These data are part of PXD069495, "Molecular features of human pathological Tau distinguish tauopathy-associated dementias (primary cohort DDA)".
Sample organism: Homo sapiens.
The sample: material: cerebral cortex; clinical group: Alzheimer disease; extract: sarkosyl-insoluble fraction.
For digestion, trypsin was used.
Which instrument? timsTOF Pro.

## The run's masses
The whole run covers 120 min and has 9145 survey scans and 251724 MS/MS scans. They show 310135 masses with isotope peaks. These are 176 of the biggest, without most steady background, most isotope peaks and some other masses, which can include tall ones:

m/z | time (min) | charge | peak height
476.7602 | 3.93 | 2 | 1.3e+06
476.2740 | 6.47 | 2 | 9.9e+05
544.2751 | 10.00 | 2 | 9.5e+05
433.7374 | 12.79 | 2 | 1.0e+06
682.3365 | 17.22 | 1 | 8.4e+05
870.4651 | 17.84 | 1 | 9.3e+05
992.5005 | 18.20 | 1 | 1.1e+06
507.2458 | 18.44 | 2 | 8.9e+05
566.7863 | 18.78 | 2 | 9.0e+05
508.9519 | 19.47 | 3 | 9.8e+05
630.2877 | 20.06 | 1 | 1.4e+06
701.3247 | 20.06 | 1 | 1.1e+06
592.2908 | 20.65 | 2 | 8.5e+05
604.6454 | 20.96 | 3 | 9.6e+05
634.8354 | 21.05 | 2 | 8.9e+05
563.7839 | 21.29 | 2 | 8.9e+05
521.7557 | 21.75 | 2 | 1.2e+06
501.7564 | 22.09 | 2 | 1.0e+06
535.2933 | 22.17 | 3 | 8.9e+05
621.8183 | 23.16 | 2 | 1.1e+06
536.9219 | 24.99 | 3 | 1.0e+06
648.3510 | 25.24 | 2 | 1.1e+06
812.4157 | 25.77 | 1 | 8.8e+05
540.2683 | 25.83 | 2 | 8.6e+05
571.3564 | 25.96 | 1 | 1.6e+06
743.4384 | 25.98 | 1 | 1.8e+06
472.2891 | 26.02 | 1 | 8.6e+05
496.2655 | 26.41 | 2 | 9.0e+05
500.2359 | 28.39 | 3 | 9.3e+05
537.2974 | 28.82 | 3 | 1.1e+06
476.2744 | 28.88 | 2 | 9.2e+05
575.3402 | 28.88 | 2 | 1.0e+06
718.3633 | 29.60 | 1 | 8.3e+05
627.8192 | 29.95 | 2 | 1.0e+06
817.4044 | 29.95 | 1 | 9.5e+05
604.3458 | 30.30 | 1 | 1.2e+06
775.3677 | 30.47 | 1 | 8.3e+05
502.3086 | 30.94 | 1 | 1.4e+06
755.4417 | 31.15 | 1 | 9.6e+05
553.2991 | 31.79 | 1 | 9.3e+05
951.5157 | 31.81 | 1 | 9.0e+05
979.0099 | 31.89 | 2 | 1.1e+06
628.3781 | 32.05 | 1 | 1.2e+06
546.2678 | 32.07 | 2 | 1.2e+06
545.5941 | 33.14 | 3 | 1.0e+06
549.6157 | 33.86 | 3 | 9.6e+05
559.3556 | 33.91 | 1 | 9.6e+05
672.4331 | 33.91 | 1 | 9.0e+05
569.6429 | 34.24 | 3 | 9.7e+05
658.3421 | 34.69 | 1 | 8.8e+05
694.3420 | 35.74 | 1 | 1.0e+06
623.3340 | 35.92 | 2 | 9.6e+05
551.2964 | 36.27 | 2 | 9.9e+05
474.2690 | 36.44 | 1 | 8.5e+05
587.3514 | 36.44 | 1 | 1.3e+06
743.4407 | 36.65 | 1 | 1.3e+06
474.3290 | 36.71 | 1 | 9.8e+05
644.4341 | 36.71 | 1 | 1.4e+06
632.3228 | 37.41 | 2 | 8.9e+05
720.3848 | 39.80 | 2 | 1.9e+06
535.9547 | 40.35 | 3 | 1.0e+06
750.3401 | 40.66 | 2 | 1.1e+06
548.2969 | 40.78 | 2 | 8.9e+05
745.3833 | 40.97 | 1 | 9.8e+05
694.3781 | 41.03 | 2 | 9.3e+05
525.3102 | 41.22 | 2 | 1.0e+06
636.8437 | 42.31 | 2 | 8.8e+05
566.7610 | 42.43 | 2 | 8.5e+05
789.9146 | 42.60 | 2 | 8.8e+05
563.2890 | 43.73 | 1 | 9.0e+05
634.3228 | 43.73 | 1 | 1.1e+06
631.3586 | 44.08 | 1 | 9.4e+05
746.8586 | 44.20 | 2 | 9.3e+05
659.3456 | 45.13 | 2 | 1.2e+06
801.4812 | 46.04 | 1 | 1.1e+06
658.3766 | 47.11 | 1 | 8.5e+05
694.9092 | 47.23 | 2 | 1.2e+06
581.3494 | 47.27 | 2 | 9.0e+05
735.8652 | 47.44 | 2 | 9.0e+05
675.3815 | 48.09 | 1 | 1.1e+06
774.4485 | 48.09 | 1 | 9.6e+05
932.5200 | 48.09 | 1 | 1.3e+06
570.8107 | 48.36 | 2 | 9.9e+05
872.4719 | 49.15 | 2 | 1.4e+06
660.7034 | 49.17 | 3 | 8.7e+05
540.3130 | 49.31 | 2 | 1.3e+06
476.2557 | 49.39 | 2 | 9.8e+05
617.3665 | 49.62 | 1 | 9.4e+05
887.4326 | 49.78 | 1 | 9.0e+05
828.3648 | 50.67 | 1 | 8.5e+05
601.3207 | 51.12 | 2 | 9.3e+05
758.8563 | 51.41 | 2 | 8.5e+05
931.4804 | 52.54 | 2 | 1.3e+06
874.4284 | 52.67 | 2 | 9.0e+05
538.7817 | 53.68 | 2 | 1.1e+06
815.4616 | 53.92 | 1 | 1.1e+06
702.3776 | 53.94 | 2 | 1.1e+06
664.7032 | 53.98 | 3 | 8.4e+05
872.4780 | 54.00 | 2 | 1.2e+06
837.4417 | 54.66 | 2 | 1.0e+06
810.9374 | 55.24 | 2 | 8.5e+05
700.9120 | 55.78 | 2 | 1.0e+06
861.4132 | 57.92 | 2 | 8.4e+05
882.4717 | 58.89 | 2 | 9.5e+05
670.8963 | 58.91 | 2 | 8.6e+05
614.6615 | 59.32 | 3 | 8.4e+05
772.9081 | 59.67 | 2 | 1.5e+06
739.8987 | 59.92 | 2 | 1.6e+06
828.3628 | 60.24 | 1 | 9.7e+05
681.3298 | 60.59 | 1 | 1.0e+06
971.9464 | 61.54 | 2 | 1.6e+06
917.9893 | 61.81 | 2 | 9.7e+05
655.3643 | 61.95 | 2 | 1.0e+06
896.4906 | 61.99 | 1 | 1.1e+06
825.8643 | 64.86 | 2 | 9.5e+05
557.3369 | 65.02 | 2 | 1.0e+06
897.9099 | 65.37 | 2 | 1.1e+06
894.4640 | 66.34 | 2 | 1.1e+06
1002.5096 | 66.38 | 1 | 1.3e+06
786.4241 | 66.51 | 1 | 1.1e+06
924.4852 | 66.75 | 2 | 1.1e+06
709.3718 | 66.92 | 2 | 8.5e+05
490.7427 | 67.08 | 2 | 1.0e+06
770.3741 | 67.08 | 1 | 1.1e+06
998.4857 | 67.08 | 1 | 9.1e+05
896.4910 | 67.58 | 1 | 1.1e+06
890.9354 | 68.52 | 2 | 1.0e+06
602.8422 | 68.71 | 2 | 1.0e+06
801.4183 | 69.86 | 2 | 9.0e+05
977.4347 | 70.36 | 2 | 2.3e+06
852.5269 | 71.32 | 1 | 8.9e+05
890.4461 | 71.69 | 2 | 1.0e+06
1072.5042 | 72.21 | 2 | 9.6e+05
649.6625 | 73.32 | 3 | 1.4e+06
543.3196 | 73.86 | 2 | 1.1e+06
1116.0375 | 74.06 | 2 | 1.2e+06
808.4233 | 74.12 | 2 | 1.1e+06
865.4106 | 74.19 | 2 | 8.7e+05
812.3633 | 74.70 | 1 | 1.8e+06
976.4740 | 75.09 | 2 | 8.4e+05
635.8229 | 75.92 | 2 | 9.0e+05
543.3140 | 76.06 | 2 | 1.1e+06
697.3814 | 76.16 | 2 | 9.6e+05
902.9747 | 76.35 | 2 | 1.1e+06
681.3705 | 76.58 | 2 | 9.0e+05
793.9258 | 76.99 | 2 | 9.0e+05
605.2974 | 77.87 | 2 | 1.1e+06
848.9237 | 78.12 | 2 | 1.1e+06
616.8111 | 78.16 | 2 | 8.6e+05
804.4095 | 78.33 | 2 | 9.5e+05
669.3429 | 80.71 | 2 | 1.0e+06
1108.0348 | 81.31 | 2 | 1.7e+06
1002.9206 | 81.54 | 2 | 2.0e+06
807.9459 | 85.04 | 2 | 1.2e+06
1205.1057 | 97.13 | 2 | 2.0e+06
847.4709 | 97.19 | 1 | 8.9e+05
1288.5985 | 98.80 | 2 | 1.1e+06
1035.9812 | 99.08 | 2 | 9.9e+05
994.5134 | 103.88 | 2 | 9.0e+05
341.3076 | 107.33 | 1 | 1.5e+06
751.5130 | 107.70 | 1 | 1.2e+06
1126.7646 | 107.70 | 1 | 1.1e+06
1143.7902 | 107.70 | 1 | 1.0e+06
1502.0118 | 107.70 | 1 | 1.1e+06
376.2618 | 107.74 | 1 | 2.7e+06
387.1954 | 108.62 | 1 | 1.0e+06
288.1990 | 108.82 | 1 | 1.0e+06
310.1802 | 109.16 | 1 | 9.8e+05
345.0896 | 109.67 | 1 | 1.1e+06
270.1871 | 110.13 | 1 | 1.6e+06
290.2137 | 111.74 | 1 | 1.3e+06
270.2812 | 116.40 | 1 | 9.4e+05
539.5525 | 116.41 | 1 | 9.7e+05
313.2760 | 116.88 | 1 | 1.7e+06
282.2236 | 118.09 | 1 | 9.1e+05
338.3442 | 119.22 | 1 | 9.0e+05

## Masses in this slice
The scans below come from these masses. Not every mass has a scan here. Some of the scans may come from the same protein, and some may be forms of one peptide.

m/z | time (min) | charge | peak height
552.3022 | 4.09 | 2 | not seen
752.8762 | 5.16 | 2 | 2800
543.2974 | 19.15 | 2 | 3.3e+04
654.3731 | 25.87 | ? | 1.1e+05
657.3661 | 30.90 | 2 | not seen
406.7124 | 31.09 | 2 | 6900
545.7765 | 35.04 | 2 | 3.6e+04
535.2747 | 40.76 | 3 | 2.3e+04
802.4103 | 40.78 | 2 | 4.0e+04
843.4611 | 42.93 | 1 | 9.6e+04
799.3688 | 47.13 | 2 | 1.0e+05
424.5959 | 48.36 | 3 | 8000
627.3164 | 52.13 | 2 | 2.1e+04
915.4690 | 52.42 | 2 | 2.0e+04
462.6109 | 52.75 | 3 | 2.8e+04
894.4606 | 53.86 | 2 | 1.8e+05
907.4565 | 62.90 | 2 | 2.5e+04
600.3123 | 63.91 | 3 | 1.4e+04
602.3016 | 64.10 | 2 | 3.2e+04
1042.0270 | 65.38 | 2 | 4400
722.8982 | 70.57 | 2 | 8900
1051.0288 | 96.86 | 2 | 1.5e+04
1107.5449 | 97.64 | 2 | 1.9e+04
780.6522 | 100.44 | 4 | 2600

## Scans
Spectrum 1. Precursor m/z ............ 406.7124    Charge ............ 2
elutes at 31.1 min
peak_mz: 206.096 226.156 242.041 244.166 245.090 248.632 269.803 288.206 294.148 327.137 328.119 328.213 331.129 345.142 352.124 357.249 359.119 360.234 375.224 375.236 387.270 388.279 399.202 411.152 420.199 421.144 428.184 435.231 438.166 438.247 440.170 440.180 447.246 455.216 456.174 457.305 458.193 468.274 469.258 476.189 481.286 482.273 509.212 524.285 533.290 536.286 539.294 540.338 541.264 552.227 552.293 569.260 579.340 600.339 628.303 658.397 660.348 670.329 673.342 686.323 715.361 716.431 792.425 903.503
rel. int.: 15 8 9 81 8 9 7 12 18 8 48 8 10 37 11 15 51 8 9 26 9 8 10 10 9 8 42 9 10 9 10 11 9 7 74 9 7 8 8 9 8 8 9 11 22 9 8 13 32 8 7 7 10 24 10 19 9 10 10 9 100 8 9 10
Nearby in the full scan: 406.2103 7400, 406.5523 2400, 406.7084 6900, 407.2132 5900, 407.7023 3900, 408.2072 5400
Annotation:
  226.156 y(2)-H2O
  244.166 y(2)
  328.119 b(3)
  357.249 y(3)
  359.119 DDQ internal
  438.166 b(4)-H2O
  456.174 b(4)
  468.274 y(4)-NH3
  541.264 a(5)
  552.227 b(5)-NH3
  569.260 b(5)
  600.339 y(5)
  715.361 y(6)
Proposed peptide: PDDQIPK, probability 0.95
Source protein: ATP-dependent 6-phosphofructokinase, platelet type (PFKP, Q01813)

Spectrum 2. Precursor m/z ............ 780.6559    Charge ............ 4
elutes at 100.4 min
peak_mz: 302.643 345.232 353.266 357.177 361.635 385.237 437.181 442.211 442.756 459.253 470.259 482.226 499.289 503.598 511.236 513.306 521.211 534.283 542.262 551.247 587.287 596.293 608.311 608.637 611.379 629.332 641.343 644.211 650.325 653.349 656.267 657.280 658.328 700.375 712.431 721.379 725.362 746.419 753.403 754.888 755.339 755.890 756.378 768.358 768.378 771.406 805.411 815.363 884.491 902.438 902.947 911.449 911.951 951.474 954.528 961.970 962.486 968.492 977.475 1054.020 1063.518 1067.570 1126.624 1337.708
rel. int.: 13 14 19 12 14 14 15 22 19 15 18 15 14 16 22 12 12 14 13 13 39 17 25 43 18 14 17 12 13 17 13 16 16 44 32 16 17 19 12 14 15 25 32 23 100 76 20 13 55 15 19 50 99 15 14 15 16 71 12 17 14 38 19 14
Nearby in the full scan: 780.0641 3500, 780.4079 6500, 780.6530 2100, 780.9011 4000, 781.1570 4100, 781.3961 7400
Annotation:
  357.177 GVEA internal
  442.211 PAC[Propionamide]V internal
  482.226 PDTPA internal
  503.598 y(14)³⁺
  534.283 y(10)²⁺
  587.287 b(6)
  653.349 y(6)
  700.375 b(7)
  753.403 b(8)-H2O
  754.888 y(14)²⁺
  768.378 y(7)
  771.406 b(8)
  805.411 y(15)²⁺
  884.491 b(9)
  902.438 y(17)-H2O²⁺
  902.947 y(17)-NH3²⁺
  911.449 y(17)²⁺
  911.951 y(17)²⁺+i
  951.474 y(9)-NH3
  961.970 y(18)²⁺
  968.492 y(9)
  1067.570 y(10)
  1126.624 b(11)
Proposed peptide: MGVEAVIALLEATPDTPAC[Propionamide]VVSLN[Deamidated]GNHAVR, probability 0.90
Source protein: ATP-dependent 6-phosphofructokinase, platelet type (PFKP, Q01813)

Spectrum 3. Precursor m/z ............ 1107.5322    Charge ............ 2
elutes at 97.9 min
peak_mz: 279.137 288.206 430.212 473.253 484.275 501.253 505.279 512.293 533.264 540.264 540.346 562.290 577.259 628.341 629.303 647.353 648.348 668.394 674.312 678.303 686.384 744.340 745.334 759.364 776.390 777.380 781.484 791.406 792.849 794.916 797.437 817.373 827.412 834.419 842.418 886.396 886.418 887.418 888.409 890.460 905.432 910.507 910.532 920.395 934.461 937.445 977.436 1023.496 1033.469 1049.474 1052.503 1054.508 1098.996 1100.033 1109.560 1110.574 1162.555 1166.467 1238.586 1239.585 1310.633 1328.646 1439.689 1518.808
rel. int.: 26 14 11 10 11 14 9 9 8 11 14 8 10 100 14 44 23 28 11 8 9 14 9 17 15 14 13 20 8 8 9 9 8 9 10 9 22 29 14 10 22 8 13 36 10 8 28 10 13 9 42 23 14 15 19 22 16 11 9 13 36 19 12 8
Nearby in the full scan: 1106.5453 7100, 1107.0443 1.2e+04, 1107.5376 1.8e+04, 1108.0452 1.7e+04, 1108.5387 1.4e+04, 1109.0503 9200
Annotation:
  288.206 y(2)
  430.212 b(5)
  473.253 a(6)
  501.253 b(6)
  533.264 y(4)-NH3
  540.264 b(7)-H2O
  629.303 b(8)
  647.353 y(5)
  744.340 b(9)
  759.364 y(6)-NH3
  776.390 y(6)
  886.418 b(11)
  887.418 y(7)-H2O
  888.409 y(7)-NH3
  905.432 y(7)
  1049.474 b(12)
  1052.503 y(8)
  1098.996 p-NH3²⁺
  1162.555 b(13)
  1310.633 y(10)-H2O
  1328.646 y(10)
Proposed peptide: MGGLAAGADAAYIFEEPFDIR, probability 0.99
Source protein: ATP-dependent 6-phosphofructokinase, platelet type (PFKP, Q01813)

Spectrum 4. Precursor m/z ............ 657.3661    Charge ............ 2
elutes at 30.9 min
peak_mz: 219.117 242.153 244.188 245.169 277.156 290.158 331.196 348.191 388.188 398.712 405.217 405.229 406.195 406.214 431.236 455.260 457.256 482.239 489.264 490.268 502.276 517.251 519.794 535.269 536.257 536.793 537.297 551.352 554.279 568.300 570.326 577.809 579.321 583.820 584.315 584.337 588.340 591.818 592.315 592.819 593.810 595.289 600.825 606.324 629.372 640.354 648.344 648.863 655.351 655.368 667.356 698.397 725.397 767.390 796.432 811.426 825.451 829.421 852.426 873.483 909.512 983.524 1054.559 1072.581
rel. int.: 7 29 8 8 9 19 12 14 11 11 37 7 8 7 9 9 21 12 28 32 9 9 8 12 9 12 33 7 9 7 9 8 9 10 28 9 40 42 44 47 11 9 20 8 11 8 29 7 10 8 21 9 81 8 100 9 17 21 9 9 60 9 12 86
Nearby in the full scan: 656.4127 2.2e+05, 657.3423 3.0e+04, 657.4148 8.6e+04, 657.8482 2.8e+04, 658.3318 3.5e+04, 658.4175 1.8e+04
Annotation:
  242.153 b(2)
  277.156 YL internal
  331.196 y(3)
  348.191 YLA internal
  388.188 b(3)-NH3
  398.712 y(8)²⁺
  405.217 b(3)
  455.260 y(9)²⁺
  489.264 y(5)
  536.793 y(10)²⁺
  570.326 y(6)-H2O
  584.315 b(11)²⁺
  588.340 y(6)
  591.818 y(11)-H2O²⁺
  592.315 y(11)-NH3²⁺
  592.819 y(11)-NH3²⁺+i
  600.825 y(11)²⁺
  648.863 p-NH3²⁺
  725.397 y(7)
  796.432 y(8)
  825.451 b(7)
  909.512 y(9)
  983.524 b(9)
  1054.559 y(10)-H2O
  1072.581 y(10)
Proposed peptide: IQYLAHVASSPK, probability 0.99
Source protein: Myosin-14 (MYH14, Q7Z406)

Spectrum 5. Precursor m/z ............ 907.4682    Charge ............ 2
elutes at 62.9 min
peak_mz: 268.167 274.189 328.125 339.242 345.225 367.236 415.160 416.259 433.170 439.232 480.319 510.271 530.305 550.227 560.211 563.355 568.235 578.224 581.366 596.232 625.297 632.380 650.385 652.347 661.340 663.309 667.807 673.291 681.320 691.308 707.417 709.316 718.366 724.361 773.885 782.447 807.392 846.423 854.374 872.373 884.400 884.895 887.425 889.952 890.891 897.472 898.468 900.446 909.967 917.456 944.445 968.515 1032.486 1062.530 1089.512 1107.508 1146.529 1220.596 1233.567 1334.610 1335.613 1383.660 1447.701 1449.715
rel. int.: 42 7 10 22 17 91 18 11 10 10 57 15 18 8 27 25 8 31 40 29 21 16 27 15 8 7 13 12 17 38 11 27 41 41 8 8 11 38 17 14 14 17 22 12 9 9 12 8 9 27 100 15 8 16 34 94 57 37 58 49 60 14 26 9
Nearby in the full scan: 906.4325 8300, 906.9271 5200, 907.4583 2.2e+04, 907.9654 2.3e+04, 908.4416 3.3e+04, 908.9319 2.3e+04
Annotation:
  268.167 b(3)
  274.189 y(2)
  339.242 a(4)
  345.225 y(3)
  367.236 b(4)
  416.259 y(4)
  480.319 b(5)
  530.305 y(5)
  563.355 b(6)-H2O
  581.366 b(6)
  650.385 b(7)-H2O
  661.340 y(6)
  667.807 y(14)²⁺
  707.417 b(8)-H2O
  718.366 y(7)
  724.361 y(15)²⁺
  773.885 y(16)²⁺
  782.447 b(9)
  846.423 y(8)
  897.472 b(10)
  898.468 p-H2O²⁺
  900.446 y(9)-NH3
  917.456 y(9)
  968.515 b(11)
  1032.486 y(10)
  1089.512 y(11)
  1146.529 y(12)
  1233.567 y(13)
  1334.610 y(14)
  1335.613 y(14)+i
  1447.701 y(15)
Proposed peptide: [Delta:H(2)C(2)]-AIGVLTSGGDAQGMNAAVR, probability 0.90
Source protein: ATP-dependent 6-phosphofructokinase, platelet type (PFKP, Q01813) (or a close relative)

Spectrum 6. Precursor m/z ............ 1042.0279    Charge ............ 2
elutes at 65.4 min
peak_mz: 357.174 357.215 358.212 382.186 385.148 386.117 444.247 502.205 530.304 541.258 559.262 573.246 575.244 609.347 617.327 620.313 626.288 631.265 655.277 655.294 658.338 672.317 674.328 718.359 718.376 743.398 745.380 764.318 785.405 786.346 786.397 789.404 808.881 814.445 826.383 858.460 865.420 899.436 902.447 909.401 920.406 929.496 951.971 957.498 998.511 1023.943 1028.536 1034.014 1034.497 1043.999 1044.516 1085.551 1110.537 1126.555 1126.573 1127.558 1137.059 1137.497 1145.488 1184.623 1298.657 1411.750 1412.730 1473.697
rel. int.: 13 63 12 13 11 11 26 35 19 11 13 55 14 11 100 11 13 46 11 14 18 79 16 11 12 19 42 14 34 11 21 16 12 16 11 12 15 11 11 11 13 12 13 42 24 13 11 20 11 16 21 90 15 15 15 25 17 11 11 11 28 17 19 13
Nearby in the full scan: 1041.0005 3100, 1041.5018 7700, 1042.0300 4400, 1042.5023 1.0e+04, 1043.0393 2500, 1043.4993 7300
Annotation:
  386.117 b(3)-NH3
  502.205 b(4)
  530.304 y(5)
  573.246 b(5)
  655.294 b(6)-NH3
  672.317 b(6)
  718.359 y(7)
  785.405 b(7)
  789.404 y(8)
  899.436 b(8)
  957.498 y(10)
  998.511 b(9)
  1028.536 y(11)
  1085.551 y(12)
  1126.573 b(11)
  1184.623 y(13)
  1298.657 y(14)
  1411.750 y(15)
Proposed peptide: NC[Propionamide]NVAVINVGAPAAGMNAAVR, probability 0.99
Source protein: ATP-dependent 6-phosphofructokinase, platelet type (PFKP, Q01813)

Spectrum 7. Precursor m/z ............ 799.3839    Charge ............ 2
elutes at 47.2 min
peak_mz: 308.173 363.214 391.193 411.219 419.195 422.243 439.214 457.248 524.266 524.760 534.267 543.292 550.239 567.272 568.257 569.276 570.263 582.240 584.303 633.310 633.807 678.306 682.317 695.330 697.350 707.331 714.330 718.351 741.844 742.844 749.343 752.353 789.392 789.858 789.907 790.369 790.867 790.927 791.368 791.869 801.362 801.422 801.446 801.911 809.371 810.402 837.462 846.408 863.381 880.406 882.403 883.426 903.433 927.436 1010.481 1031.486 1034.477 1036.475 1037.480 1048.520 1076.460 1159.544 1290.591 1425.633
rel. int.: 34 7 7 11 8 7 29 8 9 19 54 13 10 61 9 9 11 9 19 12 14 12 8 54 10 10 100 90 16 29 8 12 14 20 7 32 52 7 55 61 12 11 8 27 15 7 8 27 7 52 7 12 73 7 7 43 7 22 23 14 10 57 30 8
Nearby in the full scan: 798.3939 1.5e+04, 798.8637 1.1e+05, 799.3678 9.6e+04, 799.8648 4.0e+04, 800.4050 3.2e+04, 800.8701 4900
Annotation:
  308.173 b(3)
  411.219 a(4)
  439.214 b(4)
  534.267 y(4)
  550.239 b(5)-NH3
  567.272 b(5)
  678.306 b(6)-NH3
  695.330 b(6)
  714.330 y(13)²⁺
  718.351 y(6)
  742.844 y(14)²⁺
  752.353 b(7)
  789.392 y(7)
  790.369 p-H2O²⁺
  790.867 p-NH3²⁺
  791.368 b(8)-H2O
  809.371 b(8)
  846.408 y(8)
  863.381 b(9)-NH3
  880.406 b(9)
  903.433 y(9)
  1031.486 y(10)
  1159.544 y(11)
  1290.591 y(12)
Proposed peptide: LGHMQQGGAPSPFDR, probability 0.99
Source protein: ATP-dependent 6-phosphofructokinase, platelet type (PFKP, Q01813)

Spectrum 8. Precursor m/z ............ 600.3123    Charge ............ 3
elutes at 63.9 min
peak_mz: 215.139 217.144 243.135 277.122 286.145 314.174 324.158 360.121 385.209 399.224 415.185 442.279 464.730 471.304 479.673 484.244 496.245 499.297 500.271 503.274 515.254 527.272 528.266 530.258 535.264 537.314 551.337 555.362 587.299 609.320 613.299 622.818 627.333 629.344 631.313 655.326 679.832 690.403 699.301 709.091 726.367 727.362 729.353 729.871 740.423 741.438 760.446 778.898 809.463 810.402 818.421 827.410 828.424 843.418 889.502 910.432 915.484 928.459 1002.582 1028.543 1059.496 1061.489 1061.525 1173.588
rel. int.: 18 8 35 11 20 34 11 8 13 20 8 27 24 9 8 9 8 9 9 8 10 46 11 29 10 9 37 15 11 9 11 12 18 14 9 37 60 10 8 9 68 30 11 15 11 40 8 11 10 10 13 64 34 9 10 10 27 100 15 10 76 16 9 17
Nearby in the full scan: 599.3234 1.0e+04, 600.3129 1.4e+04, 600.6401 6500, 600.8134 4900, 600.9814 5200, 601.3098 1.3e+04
Annotation:
  215.139 a(2)
  243.135 b(2)
  385.209 VVDA internal
  399.224 VDAI internal
  464.730 y(8)²⁺
  527.272 y(4)
  530.258 y(9)²⁺
  609.320 b(6)-H2O
  613.299 y(11)-H2O²⁺
  627.333 b(6)
  655.326 y(5)
  679.832 y(12)²⁺
  726.367 y(6)
  729.353 y(13)²⁺
  740.423 b(7)
  778.898 y(14)²⁺
  827.410 y(7)
  843.418 y(15)²⁺
  910.432 y(8)-H2O
  928.459 y(8)
  1059.496 y(9)
Proposed peptide: IEVVDAIMTTAQSHQR, probability 0.99
Source protein: ATP-dependent 6-phosphofructokinase, platelet type (PFKP, Q01813)

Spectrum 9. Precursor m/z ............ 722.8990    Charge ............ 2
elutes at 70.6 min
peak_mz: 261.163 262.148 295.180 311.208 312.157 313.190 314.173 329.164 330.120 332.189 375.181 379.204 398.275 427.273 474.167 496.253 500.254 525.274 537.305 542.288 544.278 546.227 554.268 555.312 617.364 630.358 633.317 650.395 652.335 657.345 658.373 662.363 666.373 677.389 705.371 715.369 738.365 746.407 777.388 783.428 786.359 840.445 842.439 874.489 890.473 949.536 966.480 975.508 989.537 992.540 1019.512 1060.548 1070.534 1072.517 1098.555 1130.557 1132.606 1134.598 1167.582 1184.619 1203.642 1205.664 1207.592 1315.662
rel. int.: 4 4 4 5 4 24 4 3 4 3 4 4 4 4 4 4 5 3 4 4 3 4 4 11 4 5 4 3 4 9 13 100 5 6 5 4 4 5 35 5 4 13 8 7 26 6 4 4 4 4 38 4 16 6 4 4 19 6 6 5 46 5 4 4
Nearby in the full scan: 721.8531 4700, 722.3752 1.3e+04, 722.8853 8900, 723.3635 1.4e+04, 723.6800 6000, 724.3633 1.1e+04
Annotation:
  295.180 b(3)-H2O
  313.190 b(3)
  314.173 ALE internal
  537.305 b(5)-H2O
  555.312 b(5)
  650.395 b(6)-H2O
  657.345 y(11)-H2O²⁺
  662.363 y(5)
  777.388 y(6)
  783.428 b(7)
  890.473 y(7)
  1019.512 y(8)
  1132.606 y(9)
  1203.642 y(10)
Proposed peptide: IQALELDPNLYR, probability 0.99
Source protein: Myosin-14 (MYH14, Q7Z406)

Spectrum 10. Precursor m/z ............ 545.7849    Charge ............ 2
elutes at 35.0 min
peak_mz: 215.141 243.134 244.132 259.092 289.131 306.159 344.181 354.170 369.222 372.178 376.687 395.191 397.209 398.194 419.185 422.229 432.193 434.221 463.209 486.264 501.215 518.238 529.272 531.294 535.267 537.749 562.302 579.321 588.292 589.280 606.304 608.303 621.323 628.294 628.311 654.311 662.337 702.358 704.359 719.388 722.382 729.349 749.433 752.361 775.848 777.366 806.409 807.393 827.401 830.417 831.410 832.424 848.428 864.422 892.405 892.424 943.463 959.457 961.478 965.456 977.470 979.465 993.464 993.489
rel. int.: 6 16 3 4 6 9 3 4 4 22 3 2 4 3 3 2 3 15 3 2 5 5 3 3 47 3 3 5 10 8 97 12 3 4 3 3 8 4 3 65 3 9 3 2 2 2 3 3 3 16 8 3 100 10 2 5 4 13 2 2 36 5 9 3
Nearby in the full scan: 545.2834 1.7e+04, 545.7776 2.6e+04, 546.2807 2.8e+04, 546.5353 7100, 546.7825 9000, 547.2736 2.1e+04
Annotation:
  215.141 a(2)
  243.134 b(2)
  259.092 EE internal
  289.131 y(2)-NH3
  306.159 y(2)
  344.181 a(3)
  354.170 b(3)-H2O
  372.178 b(3)
  432.193 ATQM internal
  434.221 y(3)
  518.238 y(4)-NH3
  535.267 y(4)
  588.292 y(5)-H2O
  589.280 y(5)-NH3
  606.304 y(5)
  702.358 y(6)-NH3
  719.388 y(6)
  830.417 y(7)-H2O
  831.410 y(7)-NH3
  848.428 y(7)
  959.457 y(8)-H2O
  977.470 y(8)
Proposed peptide: LEEIATQMR, probability 0.99
Source protein: ATP-dependent 6-phosphofructokinase, platelet type (PFKP, Q01813)

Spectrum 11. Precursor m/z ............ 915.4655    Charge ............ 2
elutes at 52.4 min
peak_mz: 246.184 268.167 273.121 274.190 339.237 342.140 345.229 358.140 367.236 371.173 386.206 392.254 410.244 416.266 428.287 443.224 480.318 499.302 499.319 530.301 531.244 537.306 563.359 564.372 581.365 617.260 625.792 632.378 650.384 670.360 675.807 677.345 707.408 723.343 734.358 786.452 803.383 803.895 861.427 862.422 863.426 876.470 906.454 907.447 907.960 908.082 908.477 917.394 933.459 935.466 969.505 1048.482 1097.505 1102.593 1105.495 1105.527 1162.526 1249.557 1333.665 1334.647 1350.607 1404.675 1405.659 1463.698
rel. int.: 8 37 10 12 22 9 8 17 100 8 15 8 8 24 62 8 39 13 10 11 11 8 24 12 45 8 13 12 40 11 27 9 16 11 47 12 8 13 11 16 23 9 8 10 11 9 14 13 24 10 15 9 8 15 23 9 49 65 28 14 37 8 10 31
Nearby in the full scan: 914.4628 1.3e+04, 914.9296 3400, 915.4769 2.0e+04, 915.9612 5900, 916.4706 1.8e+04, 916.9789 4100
Compared with scan 5, the neutral mass is about 15.99 Da heavier. Shared peaks include scan 5's b(3), b(4), b(5), b(6), y(2), y(3), y(4) and y(5). Moved by the same mass: that scan's y(6) to 677.345, y(7) to 734.358, y(8) to 862.422, y(9) to 933.459, y(10) to 1048.482.
Annotation:
  268.167 b(3)
  274.190 y(2)
  339.237 a(4)
  345.229 y(3)
  367.236 b(4)
  416.266 y(4)
  480.318 b(5)
  530.301 y(5)
  563.359 b(6)-H2O
  581.365 b(6)
  650.384 b(7)-H2O
  670.360 y(7)-CH4SO
  675.807 y(14)²⁺
  677.345 y(6)
  707.408 b(8)-H2O
  723.343 y(15)-H2O²⁺
  734.358 y(7)
  862.422 y(8)
  906.454 p-H2O²⁺
  933.459 y(9)
  1048.482 y(10)
  1105.495 y(11)
  1162.526 y(12)
  1249.557 y(13)
  1350.607 y(14)
  1463.698 y(15)
Proposed peptide: [Delta:H(2)C(2)]-AIGVLTSGGDAQGM[Oxidation]NAAVR, probability 0.90
Source protein: ATP-dependent 6-phosphofructokinase, platelet type (PFKP, Q01813) (or a close relative)

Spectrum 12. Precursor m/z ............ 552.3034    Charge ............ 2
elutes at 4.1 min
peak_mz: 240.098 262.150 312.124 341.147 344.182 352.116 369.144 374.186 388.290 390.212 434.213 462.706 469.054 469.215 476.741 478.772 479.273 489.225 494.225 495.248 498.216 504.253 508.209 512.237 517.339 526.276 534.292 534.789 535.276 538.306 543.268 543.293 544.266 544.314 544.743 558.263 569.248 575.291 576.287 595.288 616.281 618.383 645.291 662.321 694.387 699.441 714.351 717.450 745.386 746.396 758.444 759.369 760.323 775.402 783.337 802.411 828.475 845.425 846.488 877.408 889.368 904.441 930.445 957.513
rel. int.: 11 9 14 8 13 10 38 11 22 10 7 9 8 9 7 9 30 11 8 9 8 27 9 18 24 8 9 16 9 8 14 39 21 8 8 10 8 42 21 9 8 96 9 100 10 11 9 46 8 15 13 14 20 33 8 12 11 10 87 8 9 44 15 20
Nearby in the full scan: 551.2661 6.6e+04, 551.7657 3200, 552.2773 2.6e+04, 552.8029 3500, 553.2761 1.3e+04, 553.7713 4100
Annotation:
  240.098 b(2)-H2O
  344.182 TEL internal
  369.144 b(3)-H2O
  388.290 y(3)
  478.772 y(8)-H2O²⁺
  479.273 y(8)-NH3²⁺
  517.339 y(4)
  543.293 p-H2O²⁺
  569.248 b(5)-H2O
  618.383 y(5)
  699.441 y(6)-H2O
  717.450 y(6)
  828.475 y(7)-H2O
  846.488 y(7)
  957.513 y(8)-NH3
Proposed peptide: EQEVTELKK, probability 0.99
Source protein: Myosin-14 (MYH14, Q7Z406)

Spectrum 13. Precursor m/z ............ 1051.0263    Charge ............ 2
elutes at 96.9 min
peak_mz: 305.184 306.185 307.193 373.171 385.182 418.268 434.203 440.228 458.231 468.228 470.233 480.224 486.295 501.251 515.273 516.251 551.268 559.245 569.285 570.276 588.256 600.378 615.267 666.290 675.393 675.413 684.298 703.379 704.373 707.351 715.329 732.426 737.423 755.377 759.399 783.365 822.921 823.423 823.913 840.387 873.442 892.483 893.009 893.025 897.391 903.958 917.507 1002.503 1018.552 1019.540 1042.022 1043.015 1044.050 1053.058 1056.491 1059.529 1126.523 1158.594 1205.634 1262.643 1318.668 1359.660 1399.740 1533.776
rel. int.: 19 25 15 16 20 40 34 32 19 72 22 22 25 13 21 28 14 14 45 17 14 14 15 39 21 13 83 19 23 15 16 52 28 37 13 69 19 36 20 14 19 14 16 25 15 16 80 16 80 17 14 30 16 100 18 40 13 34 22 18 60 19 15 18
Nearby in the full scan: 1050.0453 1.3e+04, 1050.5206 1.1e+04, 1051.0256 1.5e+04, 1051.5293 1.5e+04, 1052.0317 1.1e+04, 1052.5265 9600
Annotation:
  305.184 y(3)
  373.171 TDVG internal
  418.268 y(4)
  440.228 a(4)
  468.228 b(4)
  551.268 b(5)-H2O
  600.378 y(6)-H2O
  666.290 b(6)-H2O
  675.413 y(7)
  684.298 b(6)
  732.426 y(8)
  755.377 a(7)
  783.365 b(7)
  840.387 b(8)
  917.507 y(10)
  1018.552 y(11)
  1042.022 p-H2O²⁺
  1318.668 y(14)
  1399.740 y(15)-H2O
Proposed peptide: [Glu->pyro-Glu]-EIGWTDVGGWTGQGGSILGTK, probability 0.75; or another sequence or form, probability 0.25
Source protein: ATP-dependent 6-phosphofructokinase, platelet type (PFKP, Q01813), if the peptide is right

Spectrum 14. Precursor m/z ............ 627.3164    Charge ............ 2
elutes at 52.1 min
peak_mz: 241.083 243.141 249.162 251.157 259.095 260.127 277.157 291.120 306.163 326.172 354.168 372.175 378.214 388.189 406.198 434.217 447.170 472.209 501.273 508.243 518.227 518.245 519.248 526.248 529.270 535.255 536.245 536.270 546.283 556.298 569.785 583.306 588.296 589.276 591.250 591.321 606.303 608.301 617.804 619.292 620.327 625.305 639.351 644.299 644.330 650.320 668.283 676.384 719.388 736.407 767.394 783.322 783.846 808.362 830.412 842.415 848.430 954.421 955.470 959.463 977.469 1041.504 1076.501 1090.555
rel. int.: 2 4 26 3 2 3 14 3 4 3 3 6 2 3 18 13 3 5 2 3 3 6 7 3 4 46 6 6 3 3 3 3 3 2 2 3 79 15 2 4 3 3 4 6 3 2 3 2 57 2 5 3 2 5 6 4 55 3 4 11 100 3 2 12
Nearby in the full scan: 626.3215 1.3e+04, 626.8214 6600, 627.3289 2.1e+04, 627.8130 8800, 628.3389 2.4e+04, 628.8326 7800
Compared with scan 10, this peptide measures about 163.06 Da heavier. The peaks in common include that scan's y(2), y(3), y(5), y(6), y(7) and y(8). Shifted by that mass: scan 10's b(2) to 406.198 (b(3) here).
Annotation:
  249.162 a(2)
  277.157 b(2)
  306.163 y(2)
  354.168 LEE-H2O internal
  372.175 LEE internal
  388.189 b(3)-H2O
  406.198 b(3)
  434.217 y(3)
  518.245 y(4)-NH3
  588.296 y(5)-H2O
  589.276 y(5)-NH3
  606.303 y(5)
  719.388 y(6)
  830.412 y(7)-H2O
  848.430 y(7)
  959.463 y(8)-H2O
  977.469 y(8)
  1090.555 y(9)
Proposed peptide: YLEEIATQMR, probability 0.99
Source protein: ATP-dependent 6-phosphofructokinase, platelet type (PFKP, Q01813)

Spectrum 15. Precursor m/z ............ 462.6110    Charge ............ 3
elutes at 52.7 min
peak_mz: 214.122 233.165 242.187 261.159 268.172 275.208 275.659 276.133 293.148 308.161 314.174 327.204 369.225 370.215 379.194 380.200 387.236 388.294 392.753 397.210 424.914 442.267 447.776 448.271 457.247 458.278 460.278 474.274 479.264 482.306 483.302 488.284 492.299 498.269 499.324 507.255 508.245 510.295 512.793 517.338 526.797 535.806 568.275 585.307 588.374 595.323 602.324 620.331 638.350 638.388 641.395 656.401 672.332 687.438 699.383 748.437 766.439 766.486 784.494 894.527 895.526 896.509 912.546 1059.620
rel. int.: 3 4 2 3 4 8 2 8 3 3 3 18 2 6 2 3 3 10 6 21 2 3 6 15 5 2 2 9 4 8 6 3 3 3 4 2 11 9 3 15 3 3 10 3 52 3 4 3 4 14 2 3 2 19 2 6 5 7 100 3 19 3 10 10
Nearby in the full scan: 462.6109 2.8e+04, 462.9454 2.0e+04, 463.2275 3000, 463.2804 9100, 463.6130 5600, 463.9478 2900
Annotation:
  214.122 b(2)
  233.165 IF-CO internal
  242.187 LK internal
  261.159 IF internal
  275.208 y(2)
  276.133 FQ internal
  314.174 AEL internal
  327.204 b(3)
  388.294 y(3)
  392.753 y(7)²⁺
  397.210 PVAE internal
  442.267 AELK internal
  447.776 y(8)-H2O²⁺
  448.271 y(8)-NH3²⁺
  457.247 b(4)-NH3
  474.274 b(4)
  488.284 VIFQ internal
  499.324 y(4)-H2O
  510.295 PVAEL internal
  517.338 y(4)
  585.307 b(5)-NH3
  588.374 y(5)
  602.324 b(5)
  638.388 PVAELK internal
  687.438 y(6)
  699.383 b(6)
  766.486 y(7)-H2O
  784.494 y(7)
  894.527 y(8)-H2O
  895.526 y(8)-NH3
  912.546 y(8)
  1059.620 y(9)
Proposed peptide: NVIFQPVAELKK, probability 0.99
Source protein: ATP-dependent 6-phosphofructokinase, platelet type (PFKP, Q01813)

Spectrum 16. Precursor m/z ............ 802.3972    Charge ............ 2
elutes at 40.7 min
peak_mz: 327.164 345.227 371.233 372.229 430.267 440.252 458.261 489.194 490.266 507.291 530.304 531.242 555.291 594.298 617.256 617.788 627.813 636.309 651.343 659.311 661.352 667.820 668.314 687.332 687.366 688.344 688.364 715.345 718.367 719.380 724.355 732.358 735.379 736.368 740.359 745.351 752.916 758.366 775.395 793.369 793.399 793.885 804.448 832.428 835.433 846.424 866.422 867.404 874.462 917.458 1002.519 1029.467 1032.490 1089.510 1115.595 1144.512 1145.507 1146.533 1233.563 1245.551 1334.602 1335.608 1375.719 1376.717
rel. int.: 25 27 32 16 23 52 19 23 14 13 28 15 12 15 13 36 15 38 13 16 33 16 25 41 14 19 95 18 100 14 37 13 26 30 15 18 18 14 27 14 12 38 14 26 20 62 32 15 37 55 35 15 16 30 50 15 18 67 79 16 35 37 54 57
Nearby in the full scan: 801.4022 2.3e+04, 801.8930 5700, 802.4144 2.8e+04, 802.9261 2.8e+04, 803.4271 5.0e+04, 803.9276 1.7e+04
Against scan 5, this peptide measures about 210.14 Da lighter. Shared peaks include that scan's y(8), y(9), y(10), y(11), y(12), y(13), y(14) and y(15)²⁺. Moved by the same mass: that scan's b(6) to 371.233 (b(4) here), b(10) to 687.332 (b(8) here), b(11) to 758.366 (b(9) here).
Annotation:
  345.227 y(3)
  371.233 b(4)
  430.267 a(5)
  440.252 b(5)-H2O
  458.261 b(5)
  530.304 y(5)
  661.352 y(6)
  687.332 b(8)
  715.345 y(15)-H2O²⁺
  718.367 y(7)
  724.355 y(15)²⁺
  740.359 b(9)-H2O
  758.366 b(9)
  793.399 p-H2O²⁺
  793.885 p-NH3²⁺
  846.424 y(8)
  917.458 y(9)
  1032.490 y(10)
  1089.510 y(11)
  1146.533 y(12)
  1233.563 y(13)
  1334.602 y(14)
  1335.608 y(14)+i
Proposed peptide: GVLTSGGDAQGMNAAVR, probability 0.99
Source protein: ATP-dependent 6-phosphofructokinase, platelet type (PFKP, Q01813) (or a close relative)

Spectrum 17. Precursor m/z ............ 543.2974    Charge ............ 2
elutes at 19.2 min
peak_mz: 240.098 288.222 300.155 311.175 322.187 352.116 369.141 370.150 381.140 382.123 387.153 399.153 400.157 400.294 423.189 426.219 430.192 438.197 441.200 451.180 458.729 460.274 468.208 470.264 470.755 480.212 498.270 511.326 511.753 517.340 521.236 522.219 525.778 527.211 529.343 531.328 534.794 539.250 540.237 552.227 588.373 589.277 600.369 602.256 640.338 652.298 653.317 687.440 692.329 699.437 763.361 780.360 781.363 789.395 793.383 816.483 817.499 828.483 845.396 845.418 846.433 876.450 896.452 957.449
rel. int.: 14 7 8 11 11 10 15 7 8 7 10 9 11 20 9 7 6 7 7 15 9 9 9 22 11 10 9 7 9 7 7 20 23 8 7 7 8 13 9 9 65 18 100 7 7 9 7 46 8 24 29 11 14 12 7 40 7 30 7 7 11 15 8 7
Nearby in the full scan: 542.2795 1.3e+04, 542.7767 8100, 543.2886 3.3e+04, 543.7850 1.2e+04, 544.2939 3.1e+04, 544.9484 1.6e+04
Relative to scan 12, this peptide measures about 18.01 Da lighter. Recurring here: that scan's y(4). Shifted by that mass: scan 12's y(5) to 600.369, y(6) to 699.437, y(7) to 828.483.
Annotation:
  240.098 b(2)-H2O
  369.141 b(3)-H2O
  387.153 b(3)
  441.200 EVT[Dehydrated]E internal
  468.208 b(4)-H2O
  470.264 y(8)-NH3²⁺
  517.340 y(4)
  552.227 b(5)-NH3
  600.369 y(5)
  699.437 y(6)
  793.383 b(7)-H2O
  828.483 y(7)
Proposed peptide: EQEVT[Dehydrated]ELKK, probability 0.80; or EQEVTE[Dehydrated]LKK, probability 0.05
The doubt is over which residue is modified.
Source protein: Myosin-14 (MYH14, Q7Z406)

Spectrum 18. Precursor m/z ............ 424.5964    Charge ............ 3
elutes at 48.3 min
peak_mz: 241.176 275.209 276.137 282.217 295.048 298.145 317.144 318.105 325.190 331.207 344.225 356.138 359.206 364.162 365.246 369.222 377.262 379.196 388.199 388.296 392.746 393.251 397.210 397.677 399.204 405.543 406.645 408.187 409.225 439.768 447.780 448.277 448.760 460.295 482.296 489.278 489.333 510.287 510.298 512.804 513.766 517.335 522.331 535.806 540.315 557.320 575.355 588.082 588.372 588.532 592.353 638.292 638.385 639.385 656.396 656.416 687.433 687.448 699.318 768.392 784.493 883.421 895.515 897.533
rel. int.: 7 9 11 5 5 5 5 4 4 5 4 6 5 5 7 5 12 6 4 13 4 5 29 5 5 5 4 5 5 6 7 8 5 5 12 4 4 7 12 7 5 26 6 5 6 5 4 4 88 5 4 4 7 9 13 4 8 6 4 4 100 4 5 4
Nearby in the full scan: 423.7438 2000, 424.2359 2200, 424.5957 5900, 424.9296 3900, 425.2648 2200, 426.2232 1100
Relative to scan 15, this peptide measures about 114.04 Da lighter. Recurring here: that scan's y(2), y(3), y(4), y(5), y(6), y(7) and y(7)²⁺.
Annotation:
  275.209 y(2)
  276.137 FQ internal
  325.190 QPV internal
  344.225 y(6)²⁺
  388.296 y(3)
  392.746 y(7)²⁺
  397.210 PVAE internal
  447.780 y(8)-H2O²⁺
  448.277 y(8)-H2O²⁺+i
  517.335 y(4)
  588.372 y(5)
  638.385 PVAELK internal
  687.433 y(6)
  784.493 y(7)
  895.515 y(8)-NH3
Proposed peptide: VIFQPVAELKK, probability 0.99
Source protein: ATP-dependent 6-phosphofructokinase, platelet type (PFKP, Q01813)

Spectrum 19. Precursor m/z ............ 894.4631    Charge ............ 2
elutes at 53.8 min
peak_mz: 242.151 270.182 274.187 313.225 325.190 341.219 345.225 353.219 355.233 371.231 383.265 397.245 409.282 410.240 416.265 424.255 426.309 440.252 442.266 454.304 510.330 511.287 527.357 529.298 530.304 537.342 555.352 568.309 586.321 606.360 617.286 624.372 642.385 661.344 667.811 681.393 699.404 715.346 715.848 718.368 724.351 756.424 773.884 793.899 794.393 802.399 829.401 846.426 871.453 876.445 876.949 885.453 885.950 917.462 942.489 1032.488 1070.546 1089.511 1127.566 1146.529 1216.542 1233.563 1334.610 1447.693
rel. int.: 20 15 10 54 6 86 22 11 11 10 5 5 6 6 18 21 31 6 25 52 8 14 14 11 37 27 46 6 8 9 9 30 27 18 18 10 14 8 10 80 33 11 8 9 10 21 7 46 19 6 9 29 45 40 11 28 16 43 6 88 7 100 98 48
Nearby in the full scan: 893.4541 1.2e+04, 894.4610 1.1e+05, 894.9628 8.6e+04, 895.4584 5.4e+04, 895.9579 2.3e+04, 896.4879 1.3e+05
Relative to scan 5, the neutral mass is about 26.01 Da lighter. The peaks in common include scan 5's y(11), y(12), y(13), y(14), y(14)²⁺, y(15), y(15)²⁺ and y(16)²⁺. Moved by the same mass: that scan's b(3) to 242.151, b(4) to 341.219, b(5) to 454.304, b(6) to 555.352, b(9) to 756.424.
Annotation:
  242.151 b(3)
  270.182 IGV internal
  274.187 y(2)
  313.225 a(4)
  341.219 b(4)
  345.225 y(3)
  371.231 GVLT internal
  383.265 IGVL internal
  416.265 y(4)
  426.309 a(5)
  454.304 b(5)
  527.357 a(6)
  530.304 y(5)
  537.342 b(6)-H2O
  555.352 b(6)
  617.286 y(13)²⁺
  624.372 b(7)-H2O
  642.385 b(7)
  661.344 y(6)
  667.811 y(14)²⁺
  681.393 b(8)-H2O
  699.404 b(8)
  715.346 y(15)-H2O²⁺
  715.848 y(15)-H2O²⁺+i
  718.368 y(7)
  724.351 y(15)²⁺
  756.424 b(9)
  773.884 y(16)²⁺
  802.399 y(17)²⁺
  829.401 y(8)-NH3
  846.426 y(8)
  871.453 b(10)
  885.453 p-H2O²⁺
  885.950 p-NH3²⁺
  917.462 y(9)
  942.489 b(11)
  1032.488 y(10)
  1070.546 b(12)
  1089.511 y(11)
  1127.566 b(13)
  1146.529 y(12)
  1216.542 y(13)-NH3
  1233.563 y(13)
  1334.610 y(14)
  1447.693 y(15)
Proposed peptide: AIGVLTSGGDAQGMNAAVR, probability 0.99
Source protein: ATP-dependent 6-phosphofructokinase, platelet type (PFKP, Q01813) (or a close relative)

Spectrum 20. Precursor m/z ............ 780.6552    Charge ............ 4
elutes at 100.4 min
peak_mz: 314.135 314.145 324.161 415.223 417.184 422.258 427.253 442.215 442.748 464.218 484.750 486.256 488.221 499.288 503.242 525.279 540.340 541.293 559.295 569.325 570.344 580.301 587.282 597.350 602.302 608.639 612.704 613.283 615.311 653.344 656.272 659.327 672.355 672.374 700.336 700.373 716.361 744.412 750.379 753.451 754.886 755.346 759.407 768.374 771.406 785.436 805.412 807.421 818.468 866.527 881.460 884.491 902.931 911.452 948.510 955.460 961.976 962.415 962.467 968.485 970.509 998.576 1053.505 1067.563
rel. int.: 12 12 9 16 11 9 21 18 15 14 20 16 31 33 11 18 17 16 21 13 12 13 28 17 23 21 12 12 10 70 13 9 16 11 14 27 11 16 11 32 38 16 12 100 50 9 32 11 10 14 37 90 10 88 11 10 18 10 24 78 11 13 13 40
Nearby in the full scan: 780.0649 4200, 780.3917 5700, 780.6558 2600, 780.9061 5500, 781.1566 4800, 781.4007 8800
The same precursor as scan 2 and at about the same time. Shared peaks include scan 2's y(6), y(7), y(9), y(10), y(14)²⁺, y(15)²⁺, y(17)²⁺ and y(18)²⁺.
Annotation:
  314.135 TPD internal
  417.184 b(4)
  427.253 ALLE internal
  442.215 PAC[Propionamide]V internal
  484.750 y(9)²⁺
  488.221 b(5)
  525.279 y(10)-H2O²⁺
  559.295 a(6)
  587.282 b(6)
  653.344 y(6)
  656.272 PDTPAC[Propionamide] internal
  672.374 a(7)
  700.373 b(7)
  754.886 y(14)²⁺
  768.374 y(7)
  771.406 b(8)
  805.412 y(15)²⁺
  807.421 y(23)³⁺
  881.460 y(8)
  884.491 b(9)
  902.931 y(17)-NH3²⁺
  911.452 y(17)²⁺
  961.976 y(18)²⁺
  968.485 y(9)
  1053.505 y(20)-NH3²⁺
  1067.563 y(10)
Proposed peptide: MGVEAVIALLEATPDTPAC[Propionamide]VVSLN[Deamidated]GNHAVR, probability 0.98
Source protein: ATP-dependent 6-phosphofructokinase, platelet type (PFKP, Q01813)

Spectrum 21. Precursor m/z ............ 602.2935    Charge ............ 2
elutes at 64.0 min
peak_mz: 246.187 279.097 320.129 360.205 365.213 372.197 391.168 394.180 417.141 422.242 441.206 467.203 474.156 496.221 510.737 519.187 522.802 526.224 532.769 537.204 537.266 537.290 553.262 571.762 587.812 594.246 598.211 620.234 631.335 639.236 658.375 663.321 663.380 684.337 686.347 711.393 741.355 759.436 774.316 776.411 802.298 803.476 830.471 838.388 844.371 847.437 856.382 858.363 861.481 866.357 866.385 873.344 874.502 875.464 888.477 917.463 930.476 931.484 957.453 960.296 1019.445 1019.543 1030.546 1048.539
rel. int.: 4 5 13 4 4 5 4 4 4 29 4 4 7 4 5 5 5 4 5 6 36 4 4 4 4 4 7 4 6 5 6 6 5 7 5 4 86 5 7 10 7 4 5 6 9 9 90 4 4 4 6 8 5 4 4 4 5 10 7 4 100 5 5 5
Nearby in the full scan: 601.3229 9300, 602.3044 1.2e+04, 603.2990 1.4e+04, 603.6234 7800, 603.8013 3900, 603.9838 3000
Annotation:
  279.097 YD internal
  422.242 y(4)
  537.266 y(5)
  684.337 y(6)
  741.355 y(7)
  856.382 y(8)
  1019.445 y(9)
Proposed peptide: AIYDGFDGFAK, probability 0.99
Source protein: ATP-dependent 6-phosphofructokinase, platelet type (PFKP, Q01813)

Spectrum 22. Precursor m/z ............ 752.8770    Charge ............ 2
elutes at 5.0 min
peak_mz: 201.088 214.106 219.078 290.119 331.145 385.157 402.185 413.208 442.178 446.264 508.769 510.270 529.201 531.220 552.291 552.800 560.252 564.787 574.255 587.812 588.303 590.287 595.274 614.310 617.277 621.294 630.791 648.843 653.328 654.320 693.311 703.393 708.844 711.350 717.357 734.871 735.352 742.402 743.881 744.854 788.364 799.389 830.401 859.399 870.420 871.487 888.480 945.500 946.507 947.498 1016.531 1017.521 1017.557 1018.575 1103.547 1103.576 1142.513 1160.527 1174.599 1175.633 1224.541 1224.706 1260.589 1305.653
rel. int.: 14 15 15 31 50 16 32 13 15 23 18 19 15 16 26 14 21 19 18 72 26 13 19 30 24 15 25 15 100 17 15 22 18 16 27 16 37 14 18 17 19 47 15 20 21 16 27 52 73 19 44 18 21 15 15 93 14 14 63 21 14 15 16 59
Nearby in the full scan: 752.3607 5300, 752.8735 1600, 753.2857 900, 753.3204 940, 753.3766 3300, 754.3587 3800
Annotation:
  201.088 EA internal
  290.119 MAS internal
  331.145 b(3)
  385.157 b(4)-NH3
  402.185 b(4)
  446.264 y(4)
  508.769 y(10)²⁺
  552.291 y(11)²⁺
  560.252 b(6)
  587.812 y(12)²⁺
  617.277 b(7)
  621.294 b(13)-H2O²⁺
  653.328 y(13)²⁺
  703.393 y(6)
  708.844 y(14)-NH3²⁺
  717.357 y(14)²⁺
  742.402 y(7)-H2O
  743.881 p-H2O²⁺
  888.480 y(8)
  945.500 y(9)
  1016.531 y(10)
  1103.576 y(11)
  1174.599 y(12)
  1305.653 y(13)
Proposed peptide: AQMASAGQGKEEAVK, probability 0.99
Source protein: Myosin-14 (MYH14, Q7Z406)

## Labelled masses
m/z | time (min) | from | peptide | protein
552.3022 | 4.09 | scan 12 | EQEVTELKK | MYH14
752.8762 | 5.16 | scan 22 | AQMASAGQGKEEAVK | MYH14
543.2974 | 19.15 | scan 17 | EQEVT[Dehydrated]ELKK (site uncertain) | MYH14
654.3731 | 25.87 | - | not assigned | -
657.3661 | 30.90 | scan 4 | IQYLAHVASSPK | MYH14
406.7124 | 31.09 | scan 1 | PDDQIPK | PFKP
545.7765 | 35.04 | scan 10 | LEEIATQMR | PFKP
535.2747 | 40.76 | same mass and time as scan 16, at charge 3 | GVLTSGGDAQGMNAAVR | PFKP (or a close relative)
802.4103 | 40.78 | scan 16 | GVLTSGGDAQGMNAAVR | PFKP (or a close relative)
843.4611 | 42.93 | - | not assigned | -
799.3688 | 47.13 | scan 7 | LGHMQQGGAPSPFDR | PFKP
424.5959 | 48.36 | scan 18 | VIFQPVAELKK | PFKP
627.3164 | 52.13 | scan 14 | YLEEIATQMR | PFKP
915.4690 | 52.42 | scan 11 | [Delta:H(2)C(2)]-AIGVLTSGGDAQGM[Oxidation]NAAVR | PFKP (or a close relative)
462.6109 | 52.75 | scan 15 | NVIFQPVAELKK | PFKP
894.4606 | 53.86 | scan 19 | AIGVLTSGGDAQGMNAAVR | PFKP (or a close relative)
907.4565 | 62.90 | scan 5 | [Delta:H(2)C(2)]-AIGVLTSGGDAQGMNAAVR | PFKP (or a close relative)
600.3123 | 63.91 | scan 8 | IEVVDAIMTTAQSHQR | PFKP
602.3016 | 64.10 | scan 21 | AIYDGFDGFAK | PFKP
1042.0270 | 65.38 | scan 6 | NC[Propionamide]NVAVINVGAPAAGMNAAVR | PFKP
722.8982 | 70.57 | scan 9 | IQALELDPNLYR | MYH14
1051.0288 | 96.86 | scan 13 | [Glu->pyro-Glu]-EIGWTDVGGWTGQGGSILGTK (uncertain) | PFKP, if the peptide is right
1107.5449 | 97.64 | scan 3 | MGGLAAGADAAYIFEEPFDIR | PFKP
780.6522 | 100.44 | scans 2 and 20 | MGVEAVIALLEATPDTPAC[Propionamide]VVSLN[Deamidated]GNHAVR | PFKP

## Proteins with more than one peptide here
- Scans 1, 2, 3, 5, 6, 7, 8, 10, 11, 14, 15, 16, 18, 19, 20 and 21: 13 peptides of ATP-dependent 6-phosphofructokinase, platelet type (PFKP, Q01813). These scans cover residues 26-44, 195-210, 325-354, 402-408, 410-430, 445-455, 487-496, 593-613, 669-683 and 726-737 of its 784 residues. 2 of the peptides could also come from a close relative. Scan 13 may belong here too.
- Scans 4, 9, 12, 17 and 22: 4 peptides of Myosin-14 (MYH14, Q7Z406). These scans cover residues 212-223, 768-779, 1190-1198 and 1648-1662 of its 1995 residues.